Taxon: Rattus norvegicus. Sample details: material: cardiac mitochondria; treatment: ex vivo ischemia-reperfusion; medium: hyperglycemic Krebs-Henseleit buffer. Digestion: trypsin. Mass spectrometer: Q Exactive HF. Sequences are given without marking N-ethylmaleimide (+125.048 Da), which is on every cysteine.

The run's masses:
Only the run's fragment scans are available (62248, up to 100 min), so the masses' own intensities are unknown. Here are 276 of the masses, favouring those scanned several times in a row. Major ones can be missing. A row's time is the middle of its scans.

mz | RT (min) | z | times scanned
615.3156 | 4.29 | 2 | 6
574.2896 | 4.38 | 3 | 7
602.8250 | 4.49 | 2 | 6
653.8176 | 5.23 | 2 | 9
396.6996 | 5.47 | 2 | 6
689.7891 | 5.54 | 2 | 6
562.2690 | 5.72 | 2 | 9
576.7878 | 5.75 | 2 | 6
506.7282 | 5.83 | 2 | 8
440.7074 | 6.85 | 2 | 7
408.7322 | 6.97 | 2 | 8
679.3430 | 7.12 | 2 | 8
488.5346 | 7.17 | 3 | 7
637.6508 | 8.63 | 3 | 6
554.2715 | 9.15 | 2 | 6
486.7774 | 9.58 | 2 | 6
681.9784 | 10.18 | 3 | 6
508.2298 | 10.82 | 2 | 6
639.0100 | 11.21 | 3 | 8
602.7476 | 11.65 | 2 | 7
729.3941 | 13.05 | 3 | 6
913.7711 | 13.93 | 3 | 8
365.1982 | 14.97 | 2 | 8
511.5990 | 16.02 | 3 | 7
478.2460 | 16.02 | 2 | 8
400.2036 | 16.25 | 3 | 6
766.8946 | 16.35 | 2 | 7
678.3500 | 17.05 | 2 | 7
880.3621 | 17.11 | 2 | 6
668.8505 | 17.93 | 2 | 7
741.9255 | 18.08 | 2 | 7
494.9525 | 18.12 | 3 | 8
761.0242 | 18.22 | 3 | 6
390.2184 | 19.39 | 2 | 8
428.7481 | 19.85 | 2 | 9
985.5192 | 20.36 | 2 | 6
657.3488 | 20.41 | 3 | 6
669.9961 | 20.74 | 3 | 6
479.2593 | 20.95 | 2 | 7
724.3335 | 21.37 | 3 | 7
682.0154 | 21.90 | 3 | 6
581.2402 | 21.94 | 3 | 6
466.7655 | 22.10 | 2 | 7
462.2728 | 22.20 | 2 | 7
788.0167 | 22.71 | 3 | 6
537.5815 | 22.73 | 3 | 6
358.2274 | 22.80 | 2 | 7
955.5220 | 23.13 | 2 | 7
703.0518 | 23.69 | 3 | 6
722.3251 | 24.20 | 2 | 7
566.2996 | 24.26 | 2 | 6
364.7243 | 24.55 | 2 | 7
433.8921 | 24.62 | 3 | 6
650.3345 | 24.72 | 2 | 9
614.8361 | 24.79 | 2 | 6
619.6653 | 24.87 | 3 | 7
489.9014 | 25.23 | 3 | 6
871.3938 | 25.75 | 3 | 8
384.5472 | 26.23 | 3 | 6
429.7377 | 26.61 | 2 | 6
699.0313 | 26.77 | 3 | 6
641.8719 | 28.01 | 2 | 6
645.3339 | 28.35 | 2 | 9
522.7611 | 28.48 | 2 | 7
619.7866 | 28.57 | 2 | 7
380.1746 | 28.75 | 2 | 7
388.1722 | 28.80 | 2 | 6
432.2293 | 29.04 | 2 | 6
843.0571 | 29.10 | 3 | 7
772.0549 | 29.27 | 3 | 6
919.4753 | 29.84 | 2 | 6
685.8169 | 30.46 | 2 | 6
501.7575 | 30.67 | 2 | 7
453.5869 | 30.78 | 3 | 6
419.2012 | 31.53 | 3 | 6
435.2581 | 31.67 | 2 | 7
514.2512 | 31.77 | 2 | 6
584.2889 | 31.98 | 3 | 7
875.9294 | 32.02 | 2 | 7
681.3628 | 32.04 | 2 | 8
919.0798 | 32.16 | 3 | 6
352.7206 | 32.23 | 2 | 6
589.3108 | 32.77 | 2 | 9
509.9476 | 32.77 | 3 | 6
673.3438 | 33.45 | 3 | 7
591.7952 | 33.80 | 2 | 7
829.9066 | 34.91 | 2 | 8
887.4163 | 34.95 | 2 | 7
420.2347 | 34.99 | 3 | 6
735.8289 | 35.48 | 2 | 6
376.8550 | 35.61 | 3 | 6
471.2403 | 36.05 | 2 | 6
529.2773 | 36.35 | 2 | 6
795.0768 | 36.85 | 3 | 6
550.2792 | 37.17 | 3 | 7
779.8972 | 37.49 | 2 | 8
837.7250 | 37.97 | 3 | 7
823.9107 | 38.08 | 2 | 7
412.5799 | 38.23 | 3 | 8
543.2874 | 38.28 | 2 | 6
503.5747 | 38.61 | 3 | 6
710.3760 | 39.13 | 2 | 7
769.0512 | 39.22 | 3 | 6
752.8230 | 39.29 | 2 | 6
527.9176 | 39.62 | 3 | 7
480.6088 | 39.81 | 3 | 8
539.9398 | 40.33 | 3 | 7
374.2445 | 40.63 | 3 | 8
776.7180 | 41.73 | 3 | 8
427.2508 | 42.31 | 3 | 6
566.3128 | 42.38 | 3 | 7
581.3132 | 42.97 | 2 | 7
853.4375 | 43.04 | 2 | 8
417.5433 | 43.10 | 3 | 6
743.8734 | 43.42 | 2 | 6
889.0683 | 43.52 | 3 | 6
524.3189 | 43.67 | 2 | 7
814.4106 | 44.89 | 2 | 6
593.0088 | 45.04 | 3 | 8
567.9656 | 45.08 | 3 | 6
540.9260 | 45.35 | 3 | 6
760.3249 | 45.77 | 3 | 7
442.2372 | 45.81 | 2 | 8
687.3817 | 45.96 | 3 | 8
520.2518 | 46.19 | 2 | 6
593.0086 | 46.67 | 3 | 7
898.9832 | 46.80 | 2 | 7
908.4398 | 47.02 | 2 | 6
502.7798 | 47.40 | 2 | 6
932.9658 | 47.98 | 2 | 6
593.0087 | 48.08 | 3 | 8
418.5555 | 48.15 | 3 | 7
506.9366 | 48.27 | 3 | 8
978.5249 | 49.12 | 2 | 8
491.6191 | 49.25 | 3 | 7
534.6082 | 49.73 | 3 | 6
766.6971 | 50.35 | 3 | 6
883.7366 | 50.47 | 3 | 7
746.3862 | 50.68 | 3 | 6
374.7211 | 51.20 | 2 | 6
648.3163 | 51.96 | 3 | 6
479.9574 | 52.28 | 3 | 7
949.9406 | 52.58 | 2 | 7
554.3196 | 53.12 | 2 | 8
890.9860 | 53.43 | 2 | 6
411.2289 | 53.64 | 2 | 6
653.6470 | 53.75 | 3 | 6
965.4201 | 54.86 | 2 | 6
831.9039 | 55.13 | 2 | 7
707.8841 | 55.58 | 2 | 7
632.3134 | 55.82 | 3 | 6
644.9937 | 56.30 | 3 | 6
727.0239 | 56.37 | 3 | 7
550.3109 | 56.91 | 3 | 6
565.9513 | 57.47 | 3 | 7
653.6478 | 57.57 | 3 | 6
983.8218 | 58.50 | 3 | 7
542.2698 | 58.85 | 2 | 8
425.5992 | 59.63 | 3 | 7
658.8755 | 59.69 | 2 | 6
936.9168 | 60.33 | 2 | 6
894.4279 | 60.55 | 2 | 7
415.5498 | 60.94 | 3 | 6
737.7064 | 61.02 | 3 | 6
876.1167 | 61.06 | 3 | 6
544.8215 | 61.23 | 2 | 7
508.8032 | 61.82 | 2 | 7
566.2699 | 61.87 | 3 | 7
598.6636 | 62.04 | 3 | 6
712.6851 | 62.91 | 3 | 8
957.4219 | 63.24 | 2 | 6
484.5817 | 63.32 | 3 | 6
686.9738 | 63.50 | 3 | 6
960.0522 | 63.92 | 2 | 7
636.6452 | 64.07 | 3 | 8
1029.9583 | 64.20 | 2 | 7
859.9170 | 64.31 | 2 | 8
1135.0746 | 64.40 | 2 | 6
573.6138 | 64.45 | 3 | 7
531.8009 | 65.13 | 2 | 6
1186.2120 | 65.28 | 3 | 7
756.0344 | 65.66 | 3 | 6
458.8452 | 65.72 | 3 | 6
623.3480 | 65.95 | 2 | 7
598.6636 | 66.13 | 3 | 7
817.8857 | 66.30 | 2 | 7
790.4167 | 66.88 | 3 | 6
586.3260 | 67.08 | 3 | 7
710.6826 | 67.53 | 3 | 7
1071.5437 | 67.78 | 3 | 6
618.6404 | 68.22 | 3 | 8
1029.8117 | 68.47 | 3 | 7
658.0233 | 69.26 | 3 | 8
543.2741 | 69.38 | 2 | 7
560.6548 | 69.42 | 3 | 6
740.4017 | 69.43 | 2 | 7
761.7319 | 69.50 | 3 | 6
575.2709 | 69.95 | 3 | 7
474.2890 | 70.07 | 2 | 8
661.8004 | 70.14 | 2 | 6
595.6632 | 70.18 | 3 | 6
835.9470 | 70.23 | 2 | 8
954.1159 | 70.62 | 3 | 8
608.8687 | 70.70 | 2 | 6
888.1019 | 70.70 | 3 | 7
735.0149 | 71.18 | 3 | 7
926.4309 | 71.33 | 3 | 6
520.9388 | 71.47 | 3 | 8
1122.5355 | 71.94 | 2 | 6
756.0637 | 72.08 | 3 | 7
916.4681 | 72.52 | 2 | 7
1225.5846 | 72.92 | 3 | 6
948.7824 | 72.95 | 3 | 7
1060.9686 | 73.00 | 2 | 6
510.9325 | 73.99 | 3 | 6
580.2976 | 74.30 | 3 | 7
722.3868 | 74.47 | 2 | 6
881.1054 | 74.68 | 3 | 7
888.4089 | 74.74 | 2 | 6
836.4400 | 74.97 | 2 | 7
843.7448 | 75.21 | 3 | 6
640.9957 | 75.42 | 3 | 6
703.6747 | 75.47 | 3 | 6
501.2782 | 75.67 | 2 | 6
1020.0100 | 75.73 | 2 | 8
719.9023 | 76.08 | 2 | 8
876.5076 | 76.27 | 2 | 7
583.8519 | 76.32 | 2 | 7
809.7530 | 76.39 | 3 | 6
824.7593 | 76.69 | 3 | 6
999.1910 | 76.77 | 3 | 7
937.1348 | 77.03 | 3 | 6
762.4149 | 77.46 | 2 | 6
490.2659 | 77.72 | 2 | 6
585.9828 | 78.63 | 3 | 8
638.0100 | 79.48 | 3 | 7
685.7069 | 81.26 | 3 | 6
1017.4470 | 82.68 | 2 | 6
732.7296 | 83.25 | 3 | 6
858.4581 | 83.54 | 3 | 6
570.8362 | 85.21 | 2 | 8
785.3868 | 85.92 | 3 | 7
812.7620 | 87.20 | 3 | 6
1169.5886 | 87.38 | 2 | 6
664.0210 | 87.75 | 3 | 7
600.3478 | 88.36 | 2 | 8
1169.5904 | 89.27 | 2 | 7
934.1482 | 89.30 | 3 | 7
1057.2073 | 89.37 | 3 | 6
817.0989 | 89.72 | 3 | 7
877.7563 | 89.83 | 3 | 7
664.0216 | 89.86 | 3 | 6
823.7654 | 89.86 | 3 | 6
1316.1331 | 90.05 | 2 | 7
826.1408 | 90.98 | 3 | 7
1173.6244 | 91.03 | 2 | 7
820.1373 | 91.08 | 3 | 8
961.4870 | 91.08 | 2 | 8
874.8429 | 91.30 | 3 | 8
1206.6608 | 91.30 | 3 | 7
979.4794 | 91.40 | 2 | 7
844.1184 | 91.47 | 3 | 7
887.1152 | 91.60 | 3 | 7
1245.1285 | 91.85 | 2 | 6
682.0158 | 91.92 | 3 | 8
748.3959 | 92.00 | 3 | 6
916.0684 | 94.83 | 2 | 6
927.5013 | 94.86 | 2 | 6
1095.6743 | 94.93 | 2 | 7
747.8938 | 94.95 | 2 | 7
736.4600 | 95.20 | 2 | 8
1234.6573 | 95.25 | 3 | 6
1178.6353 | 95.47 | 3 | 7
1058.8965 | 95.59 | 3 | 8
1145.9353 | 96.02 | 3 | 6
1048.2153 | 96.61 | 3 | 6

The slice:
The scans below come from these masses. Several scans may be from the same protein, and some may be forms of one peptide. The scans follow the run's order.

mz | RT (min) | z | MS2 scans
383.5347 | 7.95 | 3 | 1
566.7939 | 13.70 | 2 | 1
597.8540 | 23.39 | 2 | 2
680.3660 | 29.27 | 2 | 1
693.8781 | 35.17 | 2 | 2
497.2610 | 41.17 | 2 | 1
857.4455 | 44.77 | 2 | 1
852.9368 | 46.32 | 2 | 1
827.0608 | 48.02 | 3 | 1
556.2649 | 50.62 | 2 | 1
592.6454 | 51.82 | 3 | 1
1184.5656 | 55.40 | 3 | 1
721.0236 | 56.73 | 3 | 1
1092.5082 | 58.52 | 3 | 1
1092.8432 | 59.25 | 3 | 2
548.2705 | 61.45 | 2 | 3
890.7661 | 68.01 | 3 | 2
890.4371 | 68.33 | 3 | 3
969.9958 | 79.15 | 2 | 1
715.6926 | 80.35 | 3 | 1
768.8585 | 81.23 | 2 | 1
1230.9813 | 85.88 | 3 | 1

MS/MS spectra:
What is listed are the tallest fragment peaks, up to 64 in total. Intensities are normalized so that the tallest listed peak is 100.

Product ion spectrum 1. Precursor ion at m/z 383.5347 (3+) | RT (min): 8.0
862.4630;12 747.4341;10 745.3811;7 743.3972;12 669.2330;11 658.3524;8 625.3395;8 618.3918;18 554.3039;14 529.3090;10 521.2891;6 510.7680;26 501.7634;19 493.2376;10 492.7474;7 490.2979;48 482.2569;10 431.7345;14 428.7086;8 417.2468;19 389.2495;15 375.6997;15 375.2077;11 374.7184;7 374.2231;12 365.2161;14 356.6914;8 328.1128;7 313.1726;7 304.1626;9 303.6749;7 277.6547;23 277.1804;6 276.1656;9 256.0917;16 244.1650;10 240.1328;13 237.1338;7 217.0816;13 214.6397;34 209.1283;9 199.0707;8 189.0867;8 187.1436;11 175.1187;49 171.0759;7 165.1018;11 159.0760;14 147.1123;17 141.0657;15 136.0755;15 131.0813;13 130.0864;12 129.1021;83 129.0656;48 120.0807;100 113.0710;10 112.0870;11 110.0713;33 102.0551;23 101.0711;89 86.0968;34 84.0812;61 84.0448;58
Ranked matches: {"GAGTDEKTLTR": "almost certain"}
Marked peaks: a2 101.0711, K-NH3 immonium 84.0812, E-H2O immonium 84.0448, y1 175.1187, y4 490.2979, b2 129.0656, L/I immonium 86.0968, y9 2+ 510.7680, E immonium 102.0551, y9-H2O 2+ 501.7634, y5 618.3918, y3 389.2495, y6-H2O 2+ 365.2161, y7 2+ 431.7345, y6 2+ 374.2231, y7 862.4630, R-NH3 immonium 112.0870, y6 747.4341, y8 2+ 482.2569, y2 276.1656, b9-NH3 2+ 428.7086

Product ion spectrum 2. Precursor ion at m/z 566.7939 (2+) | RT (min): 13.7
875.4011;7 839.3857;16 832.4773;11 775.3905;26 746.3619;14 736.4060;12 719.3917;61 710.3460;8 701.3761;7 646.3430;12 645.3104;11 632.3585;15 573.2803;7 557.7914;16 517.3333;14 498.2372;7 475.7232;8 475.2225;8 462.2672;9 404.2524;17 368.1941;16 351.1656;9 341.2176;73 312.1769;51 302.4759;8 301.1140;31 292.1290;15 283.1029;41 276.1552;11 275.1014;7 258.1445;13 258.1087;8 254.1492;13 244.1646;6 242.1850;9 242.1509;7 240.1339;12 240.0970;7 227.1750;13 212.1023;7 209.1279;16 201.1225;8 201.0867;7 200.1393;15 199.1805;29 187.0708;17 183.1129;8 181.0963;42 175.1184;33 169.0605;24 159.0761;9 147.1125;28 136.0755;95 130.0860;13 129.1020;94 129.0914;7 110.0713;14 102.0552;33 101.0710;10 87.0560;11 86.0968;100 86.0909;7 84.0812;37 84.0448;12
Ranked matches: {"EGNISDLKEK": "almost certain"}
Marked peaks: L/I immonium 86.0968, y1-H2O 129.1020, y6 719.3917, b3-H2O 283.1029, K-NH3 immonium 84.0812, a1 102.0552, b3 301.1140, y1 147.1125, b2-H2O 169.0605, y3 404.2524, b2 187.0708, p-H2O 2+ 557.7914, y5 632.3585, y4 517.3333, y2-H2O 258.1445, y1-NH3 130.0860, E-H2O immonium 84.0448, y2 276.1552, N immonium 87.0560, y7 832.4773, a2 159.0761, y6-H2O 701.3761

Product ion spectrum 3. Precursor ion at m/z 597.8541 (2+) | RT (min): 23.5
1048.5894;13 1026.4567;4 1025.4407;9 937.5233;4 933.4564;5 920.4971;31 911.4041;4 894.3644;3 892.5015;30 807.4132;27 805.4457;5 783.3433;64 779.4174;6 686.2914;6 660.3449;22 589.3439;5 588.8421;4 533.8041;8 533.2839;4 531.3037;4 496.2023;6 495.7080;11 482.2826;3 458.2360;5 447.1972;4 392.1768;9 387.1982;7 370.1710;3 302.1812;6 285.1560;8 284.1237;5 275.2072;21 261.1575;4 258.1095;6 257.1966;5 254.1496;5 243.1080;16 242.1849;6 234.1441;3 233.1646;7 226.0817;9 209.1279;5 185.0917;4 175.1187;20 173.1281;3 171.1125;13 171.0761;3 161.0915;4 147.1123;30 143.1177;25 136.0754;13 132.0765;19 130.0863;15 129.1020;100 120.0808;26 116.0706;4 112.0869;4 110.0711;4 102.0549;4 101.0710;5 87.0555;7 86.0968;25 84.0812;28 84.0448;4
Ranked matches: {"RVFQEFIKK": "almost certain"}
Marked peaks: y1-H2O 129.1020, b7 920.4971, y1 147.1123, a7 892.5015, K-NH3 immonium 84.0812, b6 807.4132, F immonium 120.0808, L/I immonium 86.0968, b5 660.3449, y2 275.2072, y1-NH3 130.0863, b8 1048.5894, a6 779.4174, y2-H2O 257.1966, p-NH3 2+ 589.3439, Q immonium 101.0710, E immonium 102.0549, R-NH3 immonium 112.0869, b4 531.3037, p-H2O 2+ 588.8421, E-H2O immonium 84.0448
Likely interfering peptide: AVNQPCAPDR, 2+, precursor 598.28. Ions: b2 171.1125, y1 175.1187, b3 285.1560, y3 387.1982, y4 458.2360, y5 686.2914, y6 783.3433, y7 911.4041, y8 1025.4407

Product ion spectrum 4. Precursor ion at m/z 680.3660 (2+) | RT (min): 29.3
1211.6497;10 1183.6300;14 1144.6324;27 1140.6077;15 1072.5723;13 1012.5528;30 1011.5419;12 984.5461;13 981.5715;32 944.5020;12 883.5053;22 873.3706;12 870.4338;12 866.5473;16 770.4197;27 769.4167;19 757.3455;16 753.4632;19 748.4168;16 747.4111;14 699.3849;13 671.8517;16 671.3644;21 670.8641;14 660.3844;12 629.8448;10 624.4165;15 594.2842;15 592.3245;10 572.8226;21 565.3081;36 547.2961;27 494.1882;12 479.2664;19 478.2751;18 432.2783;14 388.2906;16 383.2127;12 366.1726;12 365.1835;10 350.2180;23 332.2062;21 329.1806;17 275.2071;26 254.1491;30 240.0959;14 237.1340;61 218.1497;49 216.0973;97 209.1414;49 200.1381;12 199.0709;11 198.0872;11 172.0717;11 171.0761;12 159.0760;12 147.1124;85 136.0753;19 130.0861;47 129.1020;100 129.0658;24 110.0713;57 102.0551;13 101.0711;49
Ranked matches: {"TNYDIEHVIKK": "almost certain"}
Marked peaks: y1-H2O 129.1020, b2 216.0973, y1 147.1124, H immonium 110.0713, y1-NH3 130.0861, y8 981.5715, y9 1144.6324, y2 275.2071, int(HVI) 350.2180, y9 2+ 572.8226, p-H2O 2+ 671.3644, Y immonium 136.0753, y6 753.4632, y7 866.5473, p-NH3 2+ 671.8517, y3 388.2906, y5 624.4165, E immonium 102.0551, b7 873.3706, b4 494.1882, b2-H2O 198.0872, b2-NH3 199.0709, y10 2+ 629.8448

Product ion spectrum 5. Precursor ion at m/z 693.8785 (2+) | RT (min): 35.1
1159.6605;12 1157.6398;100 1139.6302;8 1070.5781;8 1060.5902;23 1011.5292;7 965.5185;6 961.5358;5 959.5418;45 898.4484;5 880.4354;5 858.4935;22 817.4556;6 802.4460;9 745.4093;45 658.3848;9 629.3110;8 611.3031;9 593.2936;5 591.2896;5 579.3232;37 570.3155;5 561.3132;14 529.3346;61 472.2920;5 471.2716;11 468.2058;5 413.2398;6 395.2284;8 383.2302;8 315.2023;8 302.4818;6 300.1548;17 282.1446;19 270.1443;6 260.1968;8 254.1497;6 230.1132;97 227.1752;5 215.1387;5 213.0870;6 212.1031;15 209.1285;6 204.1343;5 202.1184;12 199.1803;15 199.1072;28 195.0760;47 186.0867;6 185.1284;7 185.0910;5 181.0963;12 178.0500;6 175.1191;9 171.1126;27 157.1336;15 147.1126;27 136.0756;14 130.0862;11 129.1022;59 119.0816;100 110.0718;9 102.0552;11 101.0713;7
Ranked matches: {"TQPTTLSEPTAIK": "almost certain"}
Marked peaks: y11 1157.6398, b2 230.1132, y5 529.3346, y1-H2O 129.1022, y7 745.4093, y9 959.5418, y11 2+ 579.3232, int(PT) 199.1072, int(PT-CO) 171.1126, y1 147.1126, y10 1060.5902, y8 858.4935, int(PTT-H2O) 282.1446, int(PTT) 300.1548, b2-H2O 212.1031, int(AI-CO) 157.1336, int(PT-H2O) 181.0963, a2 202.1184, y1-NH3 130.0862, y9-H2O 2+ 471.2716, E immonium 102.0552, int(PTTLSE) 629.3110, int(PTAI) 383.2302, y11-H2O 1139.6302, y2 260.1968, int(AI) 185.1284, Q immonium 101.0713, int(PTA) 270.1443, int(PTTL) 413.2398, b2-NH3 213.0870, int(TL) 215.1387, y11-H2O 2+ 570.3155

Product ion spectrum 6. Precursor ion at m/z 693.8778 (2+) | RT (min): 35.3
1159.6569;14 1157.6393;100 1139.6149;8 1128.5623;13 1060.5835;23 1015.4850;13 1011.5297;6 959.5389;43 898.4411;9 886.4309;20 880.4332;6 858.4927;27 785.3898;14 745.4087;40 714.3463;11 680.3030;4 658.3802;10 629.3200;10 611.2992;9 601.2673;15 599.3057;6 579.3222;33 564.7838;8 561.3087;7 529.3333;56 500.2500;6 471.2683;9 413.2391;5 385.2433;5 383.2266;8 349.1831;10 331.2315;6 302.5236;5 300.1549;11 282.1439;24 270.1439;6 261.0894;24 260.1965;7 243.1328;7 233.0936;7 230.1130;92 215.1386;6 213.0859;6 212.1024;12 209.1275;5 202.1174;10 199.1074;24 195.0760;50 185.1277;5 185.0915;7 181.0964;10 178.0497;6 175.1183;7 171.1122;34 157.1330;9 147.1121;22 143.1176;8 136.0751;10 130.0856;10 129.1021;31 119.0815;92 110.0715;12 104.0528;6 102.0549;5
The same precursor as scan 5 and at about the same time. Shared peaks include scan 5's y2, y5, y7, y8, y9, y10, y11 and y11 2+.
Ranked matches: {"TQPTTLSEPTAIK": "almost certain"}
Marked peaks: y11 1157.6393, b2 230.1130, y5 529.3333, y9 959.5389, y7 745.4087, int(PT-CO) 171.1122, y11 2+ 579.3222, y1-H2O 129.1021, y8 858.4927, int(PT) 199.1074, int(PTT-H2O) 282.1439, y10 1060.5835, y1 147.1121, b2-H2O 212.1024, int(PTT) 300.1549, y1-NH3 130.0856, y6 658.3802, int(PT-H2O) 181.0964, a2 202.1174, y9-H2O 2+ 471.2683, int(AI-CO) 157.1330, int(PTAI) 383.2266, y2 260.1965, y3 331.2315, b2-NH3 213.0859, int(TL) 215.1386, int(PTA) 270.1439, int(PTTL) 413.2391, E immonium 102.0549, int(AI) 185.1277

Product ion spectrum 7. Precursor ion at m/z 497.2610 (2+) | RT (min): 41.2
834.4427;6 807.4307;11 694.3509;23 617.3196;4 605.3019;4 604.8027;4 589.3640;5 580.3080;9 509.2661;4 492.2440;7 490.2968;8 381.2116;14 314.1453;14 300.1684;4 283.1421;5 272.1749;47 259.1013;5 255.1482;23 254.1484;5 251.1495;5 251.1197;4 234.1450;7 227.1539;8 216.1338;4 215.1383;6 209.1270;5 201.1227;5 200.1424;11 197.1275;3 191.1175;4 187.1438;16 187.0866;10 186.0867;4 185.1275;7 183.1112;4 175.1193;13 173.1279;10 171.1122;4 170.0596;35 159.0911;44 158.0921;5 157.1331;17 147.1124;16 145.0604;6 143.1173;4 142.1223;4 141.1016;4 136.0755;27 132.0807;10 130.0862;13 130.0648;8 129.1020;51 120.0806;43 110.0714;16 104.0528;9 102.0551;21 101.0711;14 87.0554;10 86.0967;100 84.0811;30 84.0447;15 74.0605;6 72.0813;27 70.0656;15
Ranked matches: {"WINAQFSK": "almost certain"}
Marked peaks: L/I immonium 86.0967, y1-H2O 129.1020, a2 272.1749, W immonium 159.0911, F immonium 120.0806, K-NH3 immonium 84.0811, y6 694.3509, y1 147.1124, Q-NH3 immonium 84.0447, y3 381.2116, int(NAQ) 314.1453, Q immonium 101.0711, y1-NH3 130.0862, y7 807.4307, N immonium 87.0554, y5 580.3080, y2 234.1450, y4-NH3 492.2440, b2 300.1684, y4 509.2661, y2-H2O 216.1338

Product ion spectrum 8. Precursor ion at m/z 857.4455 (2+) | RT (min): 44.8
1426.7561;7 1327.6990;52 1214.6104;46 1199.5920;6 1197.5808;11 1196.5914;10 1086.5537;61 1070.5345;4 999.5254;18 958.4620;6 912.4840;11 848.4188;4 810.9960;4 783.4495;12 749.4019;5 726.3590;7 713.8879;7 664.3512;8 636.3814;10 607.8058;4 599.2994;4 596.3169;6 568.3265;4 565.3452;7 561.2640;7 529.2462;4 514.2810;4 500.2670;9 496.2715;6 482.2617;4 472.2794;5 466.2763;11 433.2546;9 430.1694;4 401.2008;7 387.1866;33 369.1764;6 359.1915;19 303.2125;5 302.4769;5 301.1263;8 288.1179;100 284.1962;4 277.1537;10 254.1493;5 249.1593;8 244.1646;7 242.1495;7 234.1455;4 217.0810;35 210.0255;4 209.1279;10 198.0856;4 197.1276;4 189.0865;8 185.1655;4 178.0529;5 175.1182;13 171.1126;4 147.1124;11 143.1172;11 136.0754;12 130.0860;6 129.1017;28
Ranked matches: {"SEAVLQSSEFAVYRK": "almost certain"}
Marked peaks: b3 288.1179, y9 1086.5537, y11 1327.6990, y10 1214.6104, b2 217.0810, b4 387.1866, y1-H2O 129.1017, a4 359.1915, y8 999.5254, y6 783.4495, Y immonium 136.0754, y10-NH3 1197.5808, y3 466.2763, y7 912.4840, y1 147.1124, int(AV-CO) 143.1172, y10-H2O 1196.5914, y5 636.3814, b5 500.2670, a2 189.0865, y11 2+ 664.3512, y4 565.3452, int(LQ) 242.1495, y12 1426.7561, y12 2+ 713.8879, b4-H2O 369.1764, y1-NH3 130.0860, y13 2+ 749.4019, y2 303.2125, b5-H2O 482.2617, int(AVL) 284.1962, y10-NH3 2+ 599.2994, int(AV) 171.1126, y10 2+ 607.8058

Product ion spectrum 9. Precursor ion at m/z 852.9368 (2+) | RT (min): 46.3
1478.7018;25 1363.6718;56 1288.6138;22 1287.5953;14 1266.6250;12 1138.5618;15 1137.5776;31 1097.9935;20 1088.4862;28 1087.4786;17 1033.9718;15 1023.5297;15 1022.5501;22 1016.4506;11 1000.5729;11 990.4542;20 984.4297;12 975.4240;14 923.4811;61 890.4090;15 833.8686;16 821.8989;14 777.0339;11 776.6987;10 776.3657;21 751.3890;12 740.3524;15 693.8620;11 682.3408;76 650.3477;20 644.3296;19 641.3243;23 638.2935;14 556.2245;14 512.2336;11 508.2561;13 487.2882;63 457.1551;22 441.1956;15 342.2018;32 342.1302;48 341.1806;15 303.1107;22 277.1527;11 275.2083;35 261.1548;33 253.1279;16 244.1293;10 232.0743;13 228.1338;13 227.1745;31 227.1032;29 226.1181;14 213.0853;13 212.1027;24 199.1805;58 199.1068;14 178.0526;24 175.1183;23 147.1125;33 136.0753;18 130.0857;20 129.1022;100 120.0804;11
Ranked matches: {"LLDPEDVATTYPDKK": "almost certain"}
Marked peaks: y1-H2O 129.1022, y12 2+ 682.3408, y4 487.2882, y8 923.4811, a2 199.1805, y12 1363.6718, int(DPE) 342.1302, y2 275.2083, y1 147.1125, b3 342.2018, b2 227.1745, y10 1137.5776, int(PE) 227.1032, y13 1478.7018, int(DPED) 457.1551, y9 1022.5501, y1-NH3 130.0857, y5 650.3477, Y immonium 136.0753, int(PEDV) 441.1956, int(PDK) 341.1806, int(PE-CO) 199.1068, int(DP) 213.0853, y6 751.3890, y11 1266.6250, int(PEDVA) 512.2336, int(DK) 244.1293

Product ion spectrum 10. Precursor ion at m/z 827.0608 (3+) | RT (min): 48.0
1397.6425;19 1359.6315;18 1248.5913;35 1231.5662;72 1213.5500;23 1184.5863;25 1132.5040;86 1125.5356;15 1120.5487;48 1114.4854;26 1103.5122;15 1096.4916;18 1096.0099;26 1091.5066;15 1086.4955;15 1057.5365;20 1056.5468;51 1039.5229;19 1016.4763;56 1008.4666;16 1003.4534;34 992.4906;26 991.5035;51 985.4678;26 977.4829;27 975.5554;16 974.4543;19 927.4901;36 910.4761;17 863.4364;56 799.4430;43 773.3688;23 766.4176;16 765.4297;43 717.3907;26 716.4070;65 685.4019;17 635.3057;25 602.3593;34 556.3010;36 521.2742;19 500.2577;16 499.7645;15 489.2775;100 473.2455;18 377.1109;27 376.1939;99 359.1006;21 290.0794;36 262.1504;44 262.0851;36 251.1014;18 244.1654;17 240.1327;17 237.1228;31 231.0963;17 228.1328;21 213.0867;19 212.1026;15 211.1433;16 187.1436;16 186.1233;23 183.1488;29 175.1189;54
Ranked matches: {"GKLTEDEETEVQEQM[Oxidation]NLLNSR": "almost certain"}
Marked peaks: y4 489.2775, y3 376.1939, b10 1132.5040, b11 1231.5662, y6 716.4070, y7 863.4364, y1 175.1189, y9-CH4SO 1056.5468, y8 991.5035, y9 1120.5487, y2 262.1504, y7-CH4SO 799.4430, int(M[Oxidation]N) 262.0851, y10 1248.5913, b9 1003.4534, y5 602.3593, b10-H2O 1114.4854, b11-H2O 1213.5500, b7 773.3688, b2 186.1233, int(VQ) 228.1328, int(TE-H2O) 213.0867, y8-NH3 974.4543, b12 1359.6315, int(TE) 231.0963, y9-NH3 1103.5122

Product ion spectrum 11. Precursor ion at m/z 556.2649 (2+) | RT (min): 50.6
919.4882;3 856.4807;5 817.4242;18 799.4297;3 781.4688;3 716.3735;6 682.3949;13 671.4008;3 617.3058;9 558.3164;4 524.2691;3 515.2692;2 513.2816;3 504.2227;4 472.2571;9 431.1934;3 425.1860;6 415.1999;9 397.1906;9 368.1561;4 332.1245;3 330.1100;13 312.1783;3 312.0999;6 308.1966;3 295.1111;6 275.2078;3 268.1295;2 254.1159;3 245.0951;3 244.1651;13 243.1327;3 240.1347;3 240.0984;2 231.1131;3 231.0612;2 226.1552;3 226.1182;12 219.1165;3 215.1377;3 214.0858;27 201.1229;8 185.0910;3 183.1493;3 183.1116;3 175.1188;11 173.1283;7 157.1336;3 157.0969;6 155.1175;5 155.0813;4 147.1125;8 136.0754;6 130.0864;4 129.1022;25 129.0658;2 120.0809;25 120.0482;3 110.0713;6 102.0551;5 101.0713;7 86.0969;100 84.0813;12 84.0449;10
Ranked matches: {"FM[Oxidation]TVLCTR": "almost certain"}
Marked peaks: L/I immonium 86.0969, F immonium 120.0809, y6 817.4242, y1 175.1188, y4 617.3058, y5 716.3735, b2 295.1111, y3 504.2227, p-CH4SO 2+ 524.2691, b2-CH4SO 231.1131
Likely interfering peptide: SPM[Oxidation]VPLPMPK, 2+, precursor 556.80. Ions: y1 147.1125, b2 185.0910, y2 244.1651, b3 332.1245, b4 431.1934, y4 472.2571, y6 682.3949

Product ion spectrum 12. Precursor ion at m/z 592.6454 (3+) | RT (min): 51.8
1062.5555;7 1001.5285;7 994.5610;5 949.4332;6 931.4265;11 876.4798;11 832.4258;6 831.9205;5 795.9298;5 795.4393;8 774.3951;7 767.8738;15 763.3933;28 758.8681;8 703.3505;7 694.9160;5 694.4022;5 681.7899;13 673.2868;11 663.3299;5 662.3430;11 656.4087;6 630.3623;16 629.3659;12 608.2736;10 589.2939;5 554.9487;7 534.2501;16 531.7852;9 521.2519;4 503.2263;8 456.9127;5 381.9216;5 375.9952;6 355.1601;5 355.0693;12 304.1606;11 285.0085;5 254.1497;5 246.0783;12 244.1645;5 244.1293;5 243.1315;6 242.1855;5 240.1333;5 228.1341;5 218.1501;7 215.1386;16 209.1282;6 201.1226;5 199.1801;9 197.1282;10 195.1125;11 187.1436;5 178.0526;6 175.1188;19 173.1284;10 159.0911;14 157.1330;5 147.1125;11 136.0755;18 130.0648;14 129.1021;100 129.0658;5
Ranked matches: {"LKELDDWLTKTEER": "almost certain"}
Marked peaks: y6 763.3933, y1 175.1188, y4 534.2501, y12 2+ 767.8738, W immonium 159.0911, y2 304.1606, y5 662.3430, y7 876.4798, y8 2+ 531.7852, y12-H2O 2+ 758.8681, y11 2+ 703.3505, y13 3+ 554.9487, y8 1062.5555, y13 2+ isotope 832.4258, y9 2+ 589.2939, y13 2+ 831.9205, b2 242.1855

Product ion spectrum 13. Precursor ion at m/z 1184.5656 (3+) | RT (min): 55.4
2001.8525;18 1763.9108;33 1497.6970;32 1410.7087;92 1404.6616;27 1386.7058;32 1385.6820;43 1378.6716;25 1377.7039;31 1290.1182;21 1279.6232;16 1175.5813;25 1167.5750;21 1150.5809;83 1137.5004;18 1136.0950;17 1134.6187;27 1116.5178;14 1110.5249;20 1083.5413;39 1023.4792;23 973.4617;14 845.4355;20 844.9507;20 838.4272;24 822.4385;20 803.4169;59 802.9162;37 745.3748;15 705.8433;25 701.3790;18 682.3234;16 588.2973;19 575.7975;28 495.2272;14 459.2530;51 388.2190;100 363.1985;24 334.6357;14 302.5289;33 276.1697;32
Ranked matches: {"FKSYAFTQAAYVATSDSSQSPYPSQHLEAPGSK with an M+1 precursor": "about even", "FKSYAFTQ[Deamidated]AAYVATSDSSQSPYPSQHLEAPGSK": "less likely"}
The extra dalton could be deamidation or an isotope peak.
Marked peaks (first sequence): y4 388.2190, y13 1410.7087, y11 1150.5809, y5 459.2530, b2 276.1697, b12 1377.7039, y11 2+ 575.7975, y13 2+ 705.8433, y8 838.4272, b3 363.1985, b7 845.4355, b21-H2O 2+ 1110.5249, y6 588.2973, y7 701.3790, b8 973.4617

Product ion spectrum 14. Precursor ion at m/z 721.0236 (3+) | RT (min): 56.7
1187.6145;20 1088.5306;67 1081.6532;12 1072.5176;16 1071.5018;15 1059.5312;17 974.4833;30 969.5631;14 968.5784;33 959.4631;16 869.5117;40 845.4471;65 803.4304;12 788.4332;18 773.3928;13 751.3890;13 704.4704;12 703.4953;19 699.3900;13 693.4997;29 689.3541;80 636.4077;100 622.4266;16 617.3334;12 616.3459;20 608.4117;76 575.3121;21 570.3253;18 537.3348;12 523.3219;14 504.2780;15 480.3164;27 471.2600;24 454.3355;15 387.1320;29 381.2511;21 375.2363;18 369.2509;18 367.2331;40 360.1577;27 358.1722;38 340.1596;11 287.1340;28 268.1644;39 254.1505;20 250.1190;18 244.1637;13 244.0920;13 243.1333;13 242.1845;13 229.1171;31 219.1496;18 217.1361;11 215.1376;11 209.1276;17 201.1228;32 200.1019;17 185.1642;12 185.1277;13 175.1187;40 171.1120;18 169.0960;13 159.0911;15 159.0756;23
Ranked matches: {"SAQALVEQM[Oxidation]VNEGVNAESIR": "almost certain"}
Marked peaks: y6 689.3541, y10 1088.5306, y8 845.4471, y1 175.1187, b4 358.1722, y9 974.4833, b3 287.1340, b5 471.2600, b2 159.0756, y5 575.3121, y11 1187.6145, y7 788.4332, y3 375.2363, b6 570.3253, y4 504.2780, y10-NH3 1071.5018, b4-H2O 340.1596

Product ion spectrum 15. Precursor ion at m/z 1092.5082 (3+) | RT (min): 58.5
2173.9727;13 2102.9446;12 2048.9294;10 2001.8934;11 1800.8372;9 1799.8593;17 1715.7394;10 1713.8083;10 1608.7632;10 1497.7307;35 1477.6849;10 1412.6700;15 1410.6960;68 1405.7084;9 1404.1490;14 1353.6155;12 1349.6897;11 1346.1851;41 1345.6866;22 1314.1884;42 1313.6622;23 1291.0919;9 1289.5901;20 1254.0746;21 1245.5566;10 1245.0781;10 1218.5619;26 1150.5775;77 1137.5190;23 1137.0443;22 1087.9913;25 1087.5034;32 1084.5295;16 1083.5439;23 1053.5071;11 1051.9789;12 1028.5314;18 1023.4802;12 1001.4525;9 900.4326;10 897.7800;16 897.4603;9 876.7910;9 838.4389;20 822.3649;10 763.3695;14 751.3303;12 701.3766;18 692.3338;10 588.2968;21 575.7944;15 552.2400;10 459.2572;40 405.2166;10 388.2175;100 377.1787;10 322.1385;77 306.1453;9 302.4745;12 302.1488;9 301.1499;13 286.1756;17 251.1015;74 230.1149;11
Ranked matches: {"SYAFTQAAYVATSDSSQSPYPSQHLEAPGSK": "almost certain"}
Marked peaks: y4 388.2175, b3 322.1385, y11 1150.5775, b2 251.1015, y13 1410.6960, y5 459.2572, y14 1497.7307, y21 2+ 1087.5034, y23 2+ 1218.5619, y12 1313.6622, y22 2+ 1137.0443, y6 588.2968, y24 2+ 1254.0746, y25 2+ 1289.5901, y8 838.4389, y7 701.3766, y17 1799.8593, b10-H2O 1084.5295, y11 2+ 575.7944, y27 2+ 1404.1490, y21 2173.9727, int(TQA) 301.1499, y20 2102.9446, b7-H2O 751.3303, y20 2+ 1051.9789, y26 2+ 1353.6155, y19 2001.8934, int(TQ) 230.1149, y24-NH3 2+ 1245.5566, y17 2+ 900.4326, int(PSQHLE) 692.3338, b8-H2O 822.3649, y24-H2O 2+ 1245.0781, b5-H2O 552.2400, y28 2+ 1477.6849, int(FTQ) 377.1787, y15-NH3 1608.7632, int(AAY) 306.1453, y19 2+ 1001.4525

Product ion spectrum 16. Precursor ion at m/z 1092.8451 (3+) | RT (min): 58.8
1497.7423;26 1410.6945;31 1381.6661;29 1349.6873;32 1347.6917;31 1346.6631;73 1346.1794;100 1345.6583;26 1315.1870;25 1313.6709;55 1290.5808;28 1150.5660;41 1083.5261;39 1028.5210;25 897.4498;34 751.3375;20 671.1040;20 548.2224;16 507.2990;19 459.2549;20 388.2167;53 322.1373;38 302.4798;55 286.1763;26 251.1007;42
Ranked matches: {"SYAFTQAAYVATSDSSQSPYPSQHLEAPGSK with an M+1 precursor": "highly likely"}
Marked peaks: y4 388.2167, b2 251.1007, y11 1150.5660, b3 322.1373, y13 1410.6945, y14 1497.7423, b7-H2O 751.3375, y5 459.2549

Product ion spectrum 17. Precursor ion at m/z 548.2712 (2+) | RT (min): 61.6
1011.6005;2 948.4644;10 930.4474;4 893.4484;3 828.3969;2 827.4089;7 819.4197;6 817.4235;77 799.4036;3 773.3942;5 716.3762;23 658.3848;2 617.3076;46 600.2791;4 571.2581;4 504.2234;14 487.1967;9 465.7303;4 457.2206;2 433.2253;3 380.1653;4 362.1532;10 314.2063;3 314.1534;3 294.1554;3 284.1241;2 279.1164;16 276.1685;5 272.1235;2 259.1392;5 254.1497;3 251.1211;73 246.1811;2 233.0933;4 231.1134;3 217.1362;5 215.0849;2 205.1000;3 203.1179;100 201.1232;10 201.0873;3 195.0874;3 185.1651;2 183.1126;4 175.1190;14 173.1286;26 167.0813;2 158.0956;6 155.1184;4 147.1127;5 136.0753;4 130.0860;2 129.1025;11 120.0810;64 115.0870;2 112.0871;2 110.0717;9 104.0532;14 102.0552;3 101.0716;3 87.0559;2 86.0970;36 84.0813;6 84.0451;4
Relative to scan 11, this peptide measures about 15.99 Da lighter. Recurring here: scan 11's y1, y3, y4, y5 and y6. Moved by the same mass: that scan's b2 to 279.1164.
Ranked matches: {"FMTVLCTR": "almost certain"}
Marked peaks: y6 817.4235, a2 251.1211, F immonium 120.0810, y4 617.3076, L/I immonium 86.0970, int(TV-CO) 173.1286, y5 716.3762, b2 279.1164, y1 175.1190, M immonium 104.0532, y3 504.2234, b3-H2O 362.1532, y7 948.4644, int(TV) 201.1232, y3-NH3 487.1967, y2-NH3 259.1392, y2 276.1685, b3 380.1653, int(TV-H2O) 183.1126, y7-H2O 930.4474, int(MT) 233.0933, y7-H2O 2+ 465.7303, y4-NH3 600.2791, int(MT-CO) 205.1000, int(TVL) 314.2063, int(MT-H2O) 215.0849, R-NH3 immonium 112.0871

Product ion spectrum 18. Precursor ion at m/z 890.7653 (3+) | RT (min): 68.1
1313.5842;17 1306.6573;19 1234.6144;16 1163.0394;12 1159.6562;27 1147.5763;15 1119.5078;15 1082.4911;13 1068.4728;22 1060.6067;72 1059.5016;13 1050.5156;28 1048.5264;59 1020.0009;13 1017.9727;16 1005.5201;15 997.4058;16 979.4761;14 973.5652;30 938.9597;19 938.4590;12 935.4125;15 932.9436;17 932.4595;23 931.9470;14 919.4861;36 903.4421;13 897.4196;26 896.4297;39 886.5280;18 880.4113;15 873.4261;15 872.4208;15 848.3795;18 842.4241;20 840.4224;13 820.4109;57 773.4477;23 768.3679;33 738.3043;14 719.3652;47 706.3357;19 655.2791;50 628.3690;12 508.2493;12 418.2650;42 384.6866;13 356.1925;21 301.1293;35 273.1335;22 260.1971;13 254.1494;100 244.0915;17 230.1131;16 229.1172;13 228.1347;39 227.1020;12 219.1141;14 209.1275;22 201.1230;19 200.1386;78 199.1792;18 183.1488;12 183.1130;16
Ranked matches: {"NIQTSGFEDQNEM[Oxidation]VSSLQNISALK with an M+1 precursor": "highly likely"}
Marked peaks: a2 200.1386, y10 1060.6067, y4 418.2650, b2 228.1347, y9 973.5652, y11 1159.6562, y7 773.4477, b3 356.1925, y4-NH3 2+ 201.1230, y8 886.5280, y2 260.1971, y6-NH3 628.3690

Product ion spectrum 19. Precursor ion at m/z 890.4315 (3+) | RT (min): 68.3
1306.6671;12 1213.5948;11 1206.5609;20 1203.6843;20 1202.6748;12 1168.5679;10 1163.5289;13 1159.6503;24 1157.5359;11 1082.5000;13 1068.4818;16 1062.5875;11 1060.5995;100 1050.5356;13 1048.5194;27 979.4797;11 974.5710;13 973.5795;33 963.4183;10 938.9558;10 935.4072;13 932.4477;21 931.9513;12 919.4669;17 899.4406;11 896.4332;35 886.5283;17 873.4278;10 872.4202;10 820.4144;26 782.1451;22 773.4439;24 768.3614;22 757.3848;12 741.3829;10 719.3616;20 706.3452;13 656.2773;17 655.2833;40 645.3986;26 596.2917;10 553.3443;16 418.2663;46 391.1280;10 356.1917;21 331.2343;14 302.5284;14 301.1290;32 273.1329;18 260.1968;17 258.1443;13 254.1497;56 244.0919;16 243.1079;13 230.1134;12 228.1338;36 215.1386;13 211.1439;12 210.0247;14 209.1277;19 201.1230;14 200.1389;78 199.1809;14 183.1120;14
Ranked matches: {"NIQTSGFEDQNEM[Oxidation]VSSLQNISALK": "highly likely"}
Marked peaks: y10 1060.5995, a2 200.1389, y4 418.2663, b2 228.1338, y9 973.5795, y6 645.3986, y7 773.4439, y11 1159.6503, b3 356.1917, y8 886.5283, y2 260.1968, y4-NH3 2+ 201.1230, y3 331.2343, y21 2+ 1157.5359, int(NEM[Oxidation]) 391.1280

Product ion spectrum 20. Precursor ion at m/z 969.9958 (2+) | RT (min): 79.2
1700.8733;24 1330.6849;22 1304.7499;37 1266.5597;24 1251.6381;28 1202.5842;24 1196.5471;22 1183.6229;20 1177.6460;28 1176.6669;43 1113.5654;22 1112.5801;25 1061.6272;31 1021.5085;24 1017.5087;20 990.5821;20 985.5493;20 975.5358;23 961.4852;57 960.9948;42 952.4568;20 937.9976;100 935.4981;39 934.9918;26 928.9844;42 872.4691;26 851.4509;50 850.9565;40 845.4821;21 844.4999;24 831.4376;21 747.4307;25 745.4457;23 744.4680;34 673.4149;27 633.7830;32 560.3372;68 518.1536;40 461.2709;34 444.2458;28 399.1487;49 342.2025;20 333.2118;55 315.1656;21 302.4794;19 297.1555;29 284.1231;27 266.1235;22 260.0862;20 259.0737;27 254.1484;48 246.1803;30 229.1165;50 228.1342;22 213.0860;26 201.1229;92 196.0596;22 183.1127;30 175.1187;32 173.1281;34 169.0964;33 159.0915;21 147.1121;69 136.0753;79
Ranked matches: {"EM[Oxidation]SGDVKDAFVAIVQSVK": "almost certain"}
Marked peaks: p-CH4SO 2+ 937.9976, y1 147.1121, y5 560.3372, p-NH3 2+ 961.4852, y3 333.2118, y11 1176.6669, p-H2O 2+ 960.9948, b5-H2O 518.1536, y12 1304.7499, y4 461.2709, b12 2+ 633.7830, y10 1061.6272, y2 246.1803, y4-NH3 444.2458, y6 673.4149, b2-H2O 259.0737, b2-CH4SO 213.0860, b12 1266.5597, int(KDA) 315.1656, y9 990.5821, int(SGD) 260.0862

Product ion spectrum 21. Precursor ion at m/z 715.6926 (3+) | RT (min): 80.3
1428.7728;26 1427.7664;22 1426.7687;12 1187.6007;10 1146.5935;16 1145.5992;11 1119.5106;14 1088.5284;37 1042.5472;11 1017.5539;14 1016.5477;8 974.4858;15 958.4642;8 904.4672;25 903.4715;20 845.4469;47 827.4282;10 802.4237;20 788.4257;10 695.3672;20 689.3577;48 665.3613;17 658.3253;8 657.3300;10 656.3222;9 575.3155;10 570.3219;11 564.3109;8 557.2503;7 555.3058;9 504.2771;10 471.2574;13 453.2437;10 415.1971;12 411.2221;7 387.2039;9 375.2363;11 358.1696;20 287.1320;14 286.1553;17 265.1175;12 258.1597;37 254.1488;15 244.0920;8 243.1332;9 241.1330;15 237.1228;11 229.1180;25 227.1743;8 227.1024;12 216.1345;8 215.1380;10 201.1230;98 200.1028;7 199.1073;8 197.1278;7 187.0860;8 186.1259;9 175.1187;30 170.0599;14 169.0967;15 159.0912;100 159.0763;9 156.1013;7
Relative to scan 14, the neutral mass is about 15.99 Da lighter. Shared peaks include that scan's y4, y5, y6, y7, y8, y9, y10 and y11.
Ranked matches: {"SAQALVEQMVNEGVNAESIR": "almost certain"}
Marked peaks: y6 689.3577, y8 845.4469, y10 1088.5284, y1 175.1187, b4 358.1696, y9 974.4858, b3 287.1320, b5 471.2574, y3 375.2363, b6 570.3219, y7 788.4257, y11 1187.6007, b8 827.4282, b5-H2O 453.2437, y4 504.2771, y5 575.3155, b2 159.0763, b9 958.4642

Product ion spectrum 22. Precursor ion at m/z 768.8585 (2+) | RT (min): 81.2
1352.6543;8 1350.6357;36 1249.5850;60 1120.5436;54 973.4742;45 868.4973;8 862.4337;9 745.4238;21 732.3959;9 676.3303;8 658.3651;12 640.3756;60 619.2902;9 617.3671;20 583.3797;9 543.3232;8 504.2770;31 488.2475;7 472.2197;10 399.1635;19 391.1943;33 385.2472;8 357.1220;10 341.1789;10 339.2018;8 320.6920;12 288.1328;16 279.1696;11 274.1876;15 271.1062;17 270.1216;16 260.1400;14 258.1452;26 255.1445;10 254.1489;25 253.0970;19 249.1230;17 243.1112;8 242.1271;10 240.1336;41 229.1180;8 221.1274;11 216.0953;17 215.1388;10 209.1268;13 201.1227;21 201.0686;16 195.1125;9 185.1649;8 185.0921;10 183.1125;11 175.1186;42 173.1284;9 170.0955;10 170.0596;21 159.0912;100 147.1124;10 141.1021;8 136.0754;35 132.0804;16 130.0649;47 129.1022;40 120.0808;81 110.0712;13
Ranked matches: {"WTEFCQLLSER": "almost certain"}
Marked peaks: W immonium 159.0912, F immonium 120.0808, y9 1249.5850, y8 1120.5436, y7 973.4742, y1 175.1186, y10 1350.6357, y3 391.1943, y4 504.2770, y6 745.4238, int(LS) 201.1227, y5 617.3671, b3-H2O 399.1635, b2-H2O 270.1216, b2 288.1328, a2 260.1400, int(LS-H2O) 183.1125, int(CQ) 357.1220, int(LS-CO) 173.1284

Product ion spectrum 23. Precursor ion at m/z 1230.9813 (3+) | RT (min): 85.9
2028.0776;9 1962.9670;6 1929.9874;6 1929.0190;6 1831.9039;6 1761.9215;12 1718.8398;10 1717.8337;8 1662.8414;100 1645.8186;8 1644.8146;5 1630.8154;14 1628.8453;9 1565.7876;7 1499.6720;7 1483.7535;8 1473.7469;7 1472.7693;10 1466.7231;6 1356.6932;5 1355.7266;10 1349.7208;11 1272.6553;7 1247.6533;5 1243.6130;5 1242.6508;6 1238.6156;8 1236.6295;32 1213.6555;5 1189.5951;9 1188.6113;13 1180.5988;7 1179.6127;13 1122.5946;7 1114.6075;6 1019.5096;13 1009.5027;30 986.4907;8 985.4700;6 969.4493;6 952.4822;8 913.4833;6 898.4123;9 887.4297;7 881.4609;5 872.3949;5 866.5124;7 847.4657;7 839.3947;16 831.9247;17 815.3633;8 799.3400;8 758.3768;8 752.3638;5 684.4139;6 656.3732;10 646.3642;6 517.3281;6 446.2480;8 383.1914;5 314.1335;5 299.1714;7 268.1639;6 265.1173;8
Ranked matches: unidentified

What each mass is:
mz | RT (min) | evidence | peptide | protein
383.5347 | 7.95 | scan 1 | GAGTDEKTLTR | Anxa6
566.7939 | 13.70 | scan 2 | EGNISDLKEK | Dmd
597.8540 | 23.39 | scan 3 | RVFQEFIKK | Anxa6
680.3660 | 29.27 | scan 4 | TNYDIEHVIKK | Anxa6
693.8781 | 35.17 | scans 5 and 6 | TQPTTLSEPTAIK | Dmd
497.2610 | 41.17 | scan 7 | WINAQFSK | Dmd
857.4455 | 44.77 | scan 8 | SEAVLQSSEFAVYRK | Dmd
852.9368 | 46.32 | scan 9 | LLDPEDVATTYPDKK | Dmd
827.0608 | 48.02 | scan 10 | GKLTEDEETEVQEQM[Oxidation]NLLNSR | Dmd
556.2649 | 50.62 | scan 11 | FM[Oxidation]TVLCTR | Anxa6
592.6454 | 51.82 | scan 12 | LKELDDWLTKTEER | Dmd
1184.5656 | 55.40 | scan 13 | FKSYAFTQAAYVATSDSSQSPYPSQHLEAPGSK with an M+1 precursor (uncertain) | Dmd
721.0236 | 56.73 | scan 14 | SAQALVEQM[Oxidation]VNEGVNAESIR | Dmd
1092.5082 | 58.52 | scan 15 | SYAFTQAAYVATSDSSQSPYPSQHLEAPGSK | Dmd
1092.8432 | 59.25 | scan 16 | SYAFTQAAYVATSDSSQSPYPSQHLEAPGSK with an M+1 precursor | Dmd
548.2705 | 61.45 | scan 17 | FMTVLCTR | Anxa6
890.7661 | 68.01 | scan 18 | NIQTSGFEDQNEM[Oxidation]VSSLQNISALK with an M+1 precursor | Dmd
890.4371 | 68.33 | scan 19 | NIQTSGFEDQNEM[Oxidation]VSSLQNISALK | Dmd
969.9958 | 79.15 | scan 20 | EM[Oxidation]SGDVKDAFVAIVQSVK | Anxa6
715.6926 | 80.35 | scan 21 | SAQALVEQMVNEGVNAESIR | Dmd
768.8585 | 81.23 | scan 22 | WTEFCQLLSER | Dmd
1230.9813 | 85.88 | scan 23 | unknown | -

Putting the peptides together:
- Scans 1, 3, 4, 11, 17 and 20: 5 peptides of Annexin A6 (Anxa6, P48037). These scans cover residues 547-554, 561-598 and 614-624 of its 673 residues.
- Scans 2, 5, 6, 7, 8, 9, 10, 12, 13, 14, 15, 16, 18, 19, 21 and 22: 12 peptides of Dystrophin (Dmd, P11530). These scans cover residues 24-31, 212-226, 297-329, 411-431, 458-471, 585-608, 739-763, 784-803, 813-823 and 856-868 of its 3677 residues.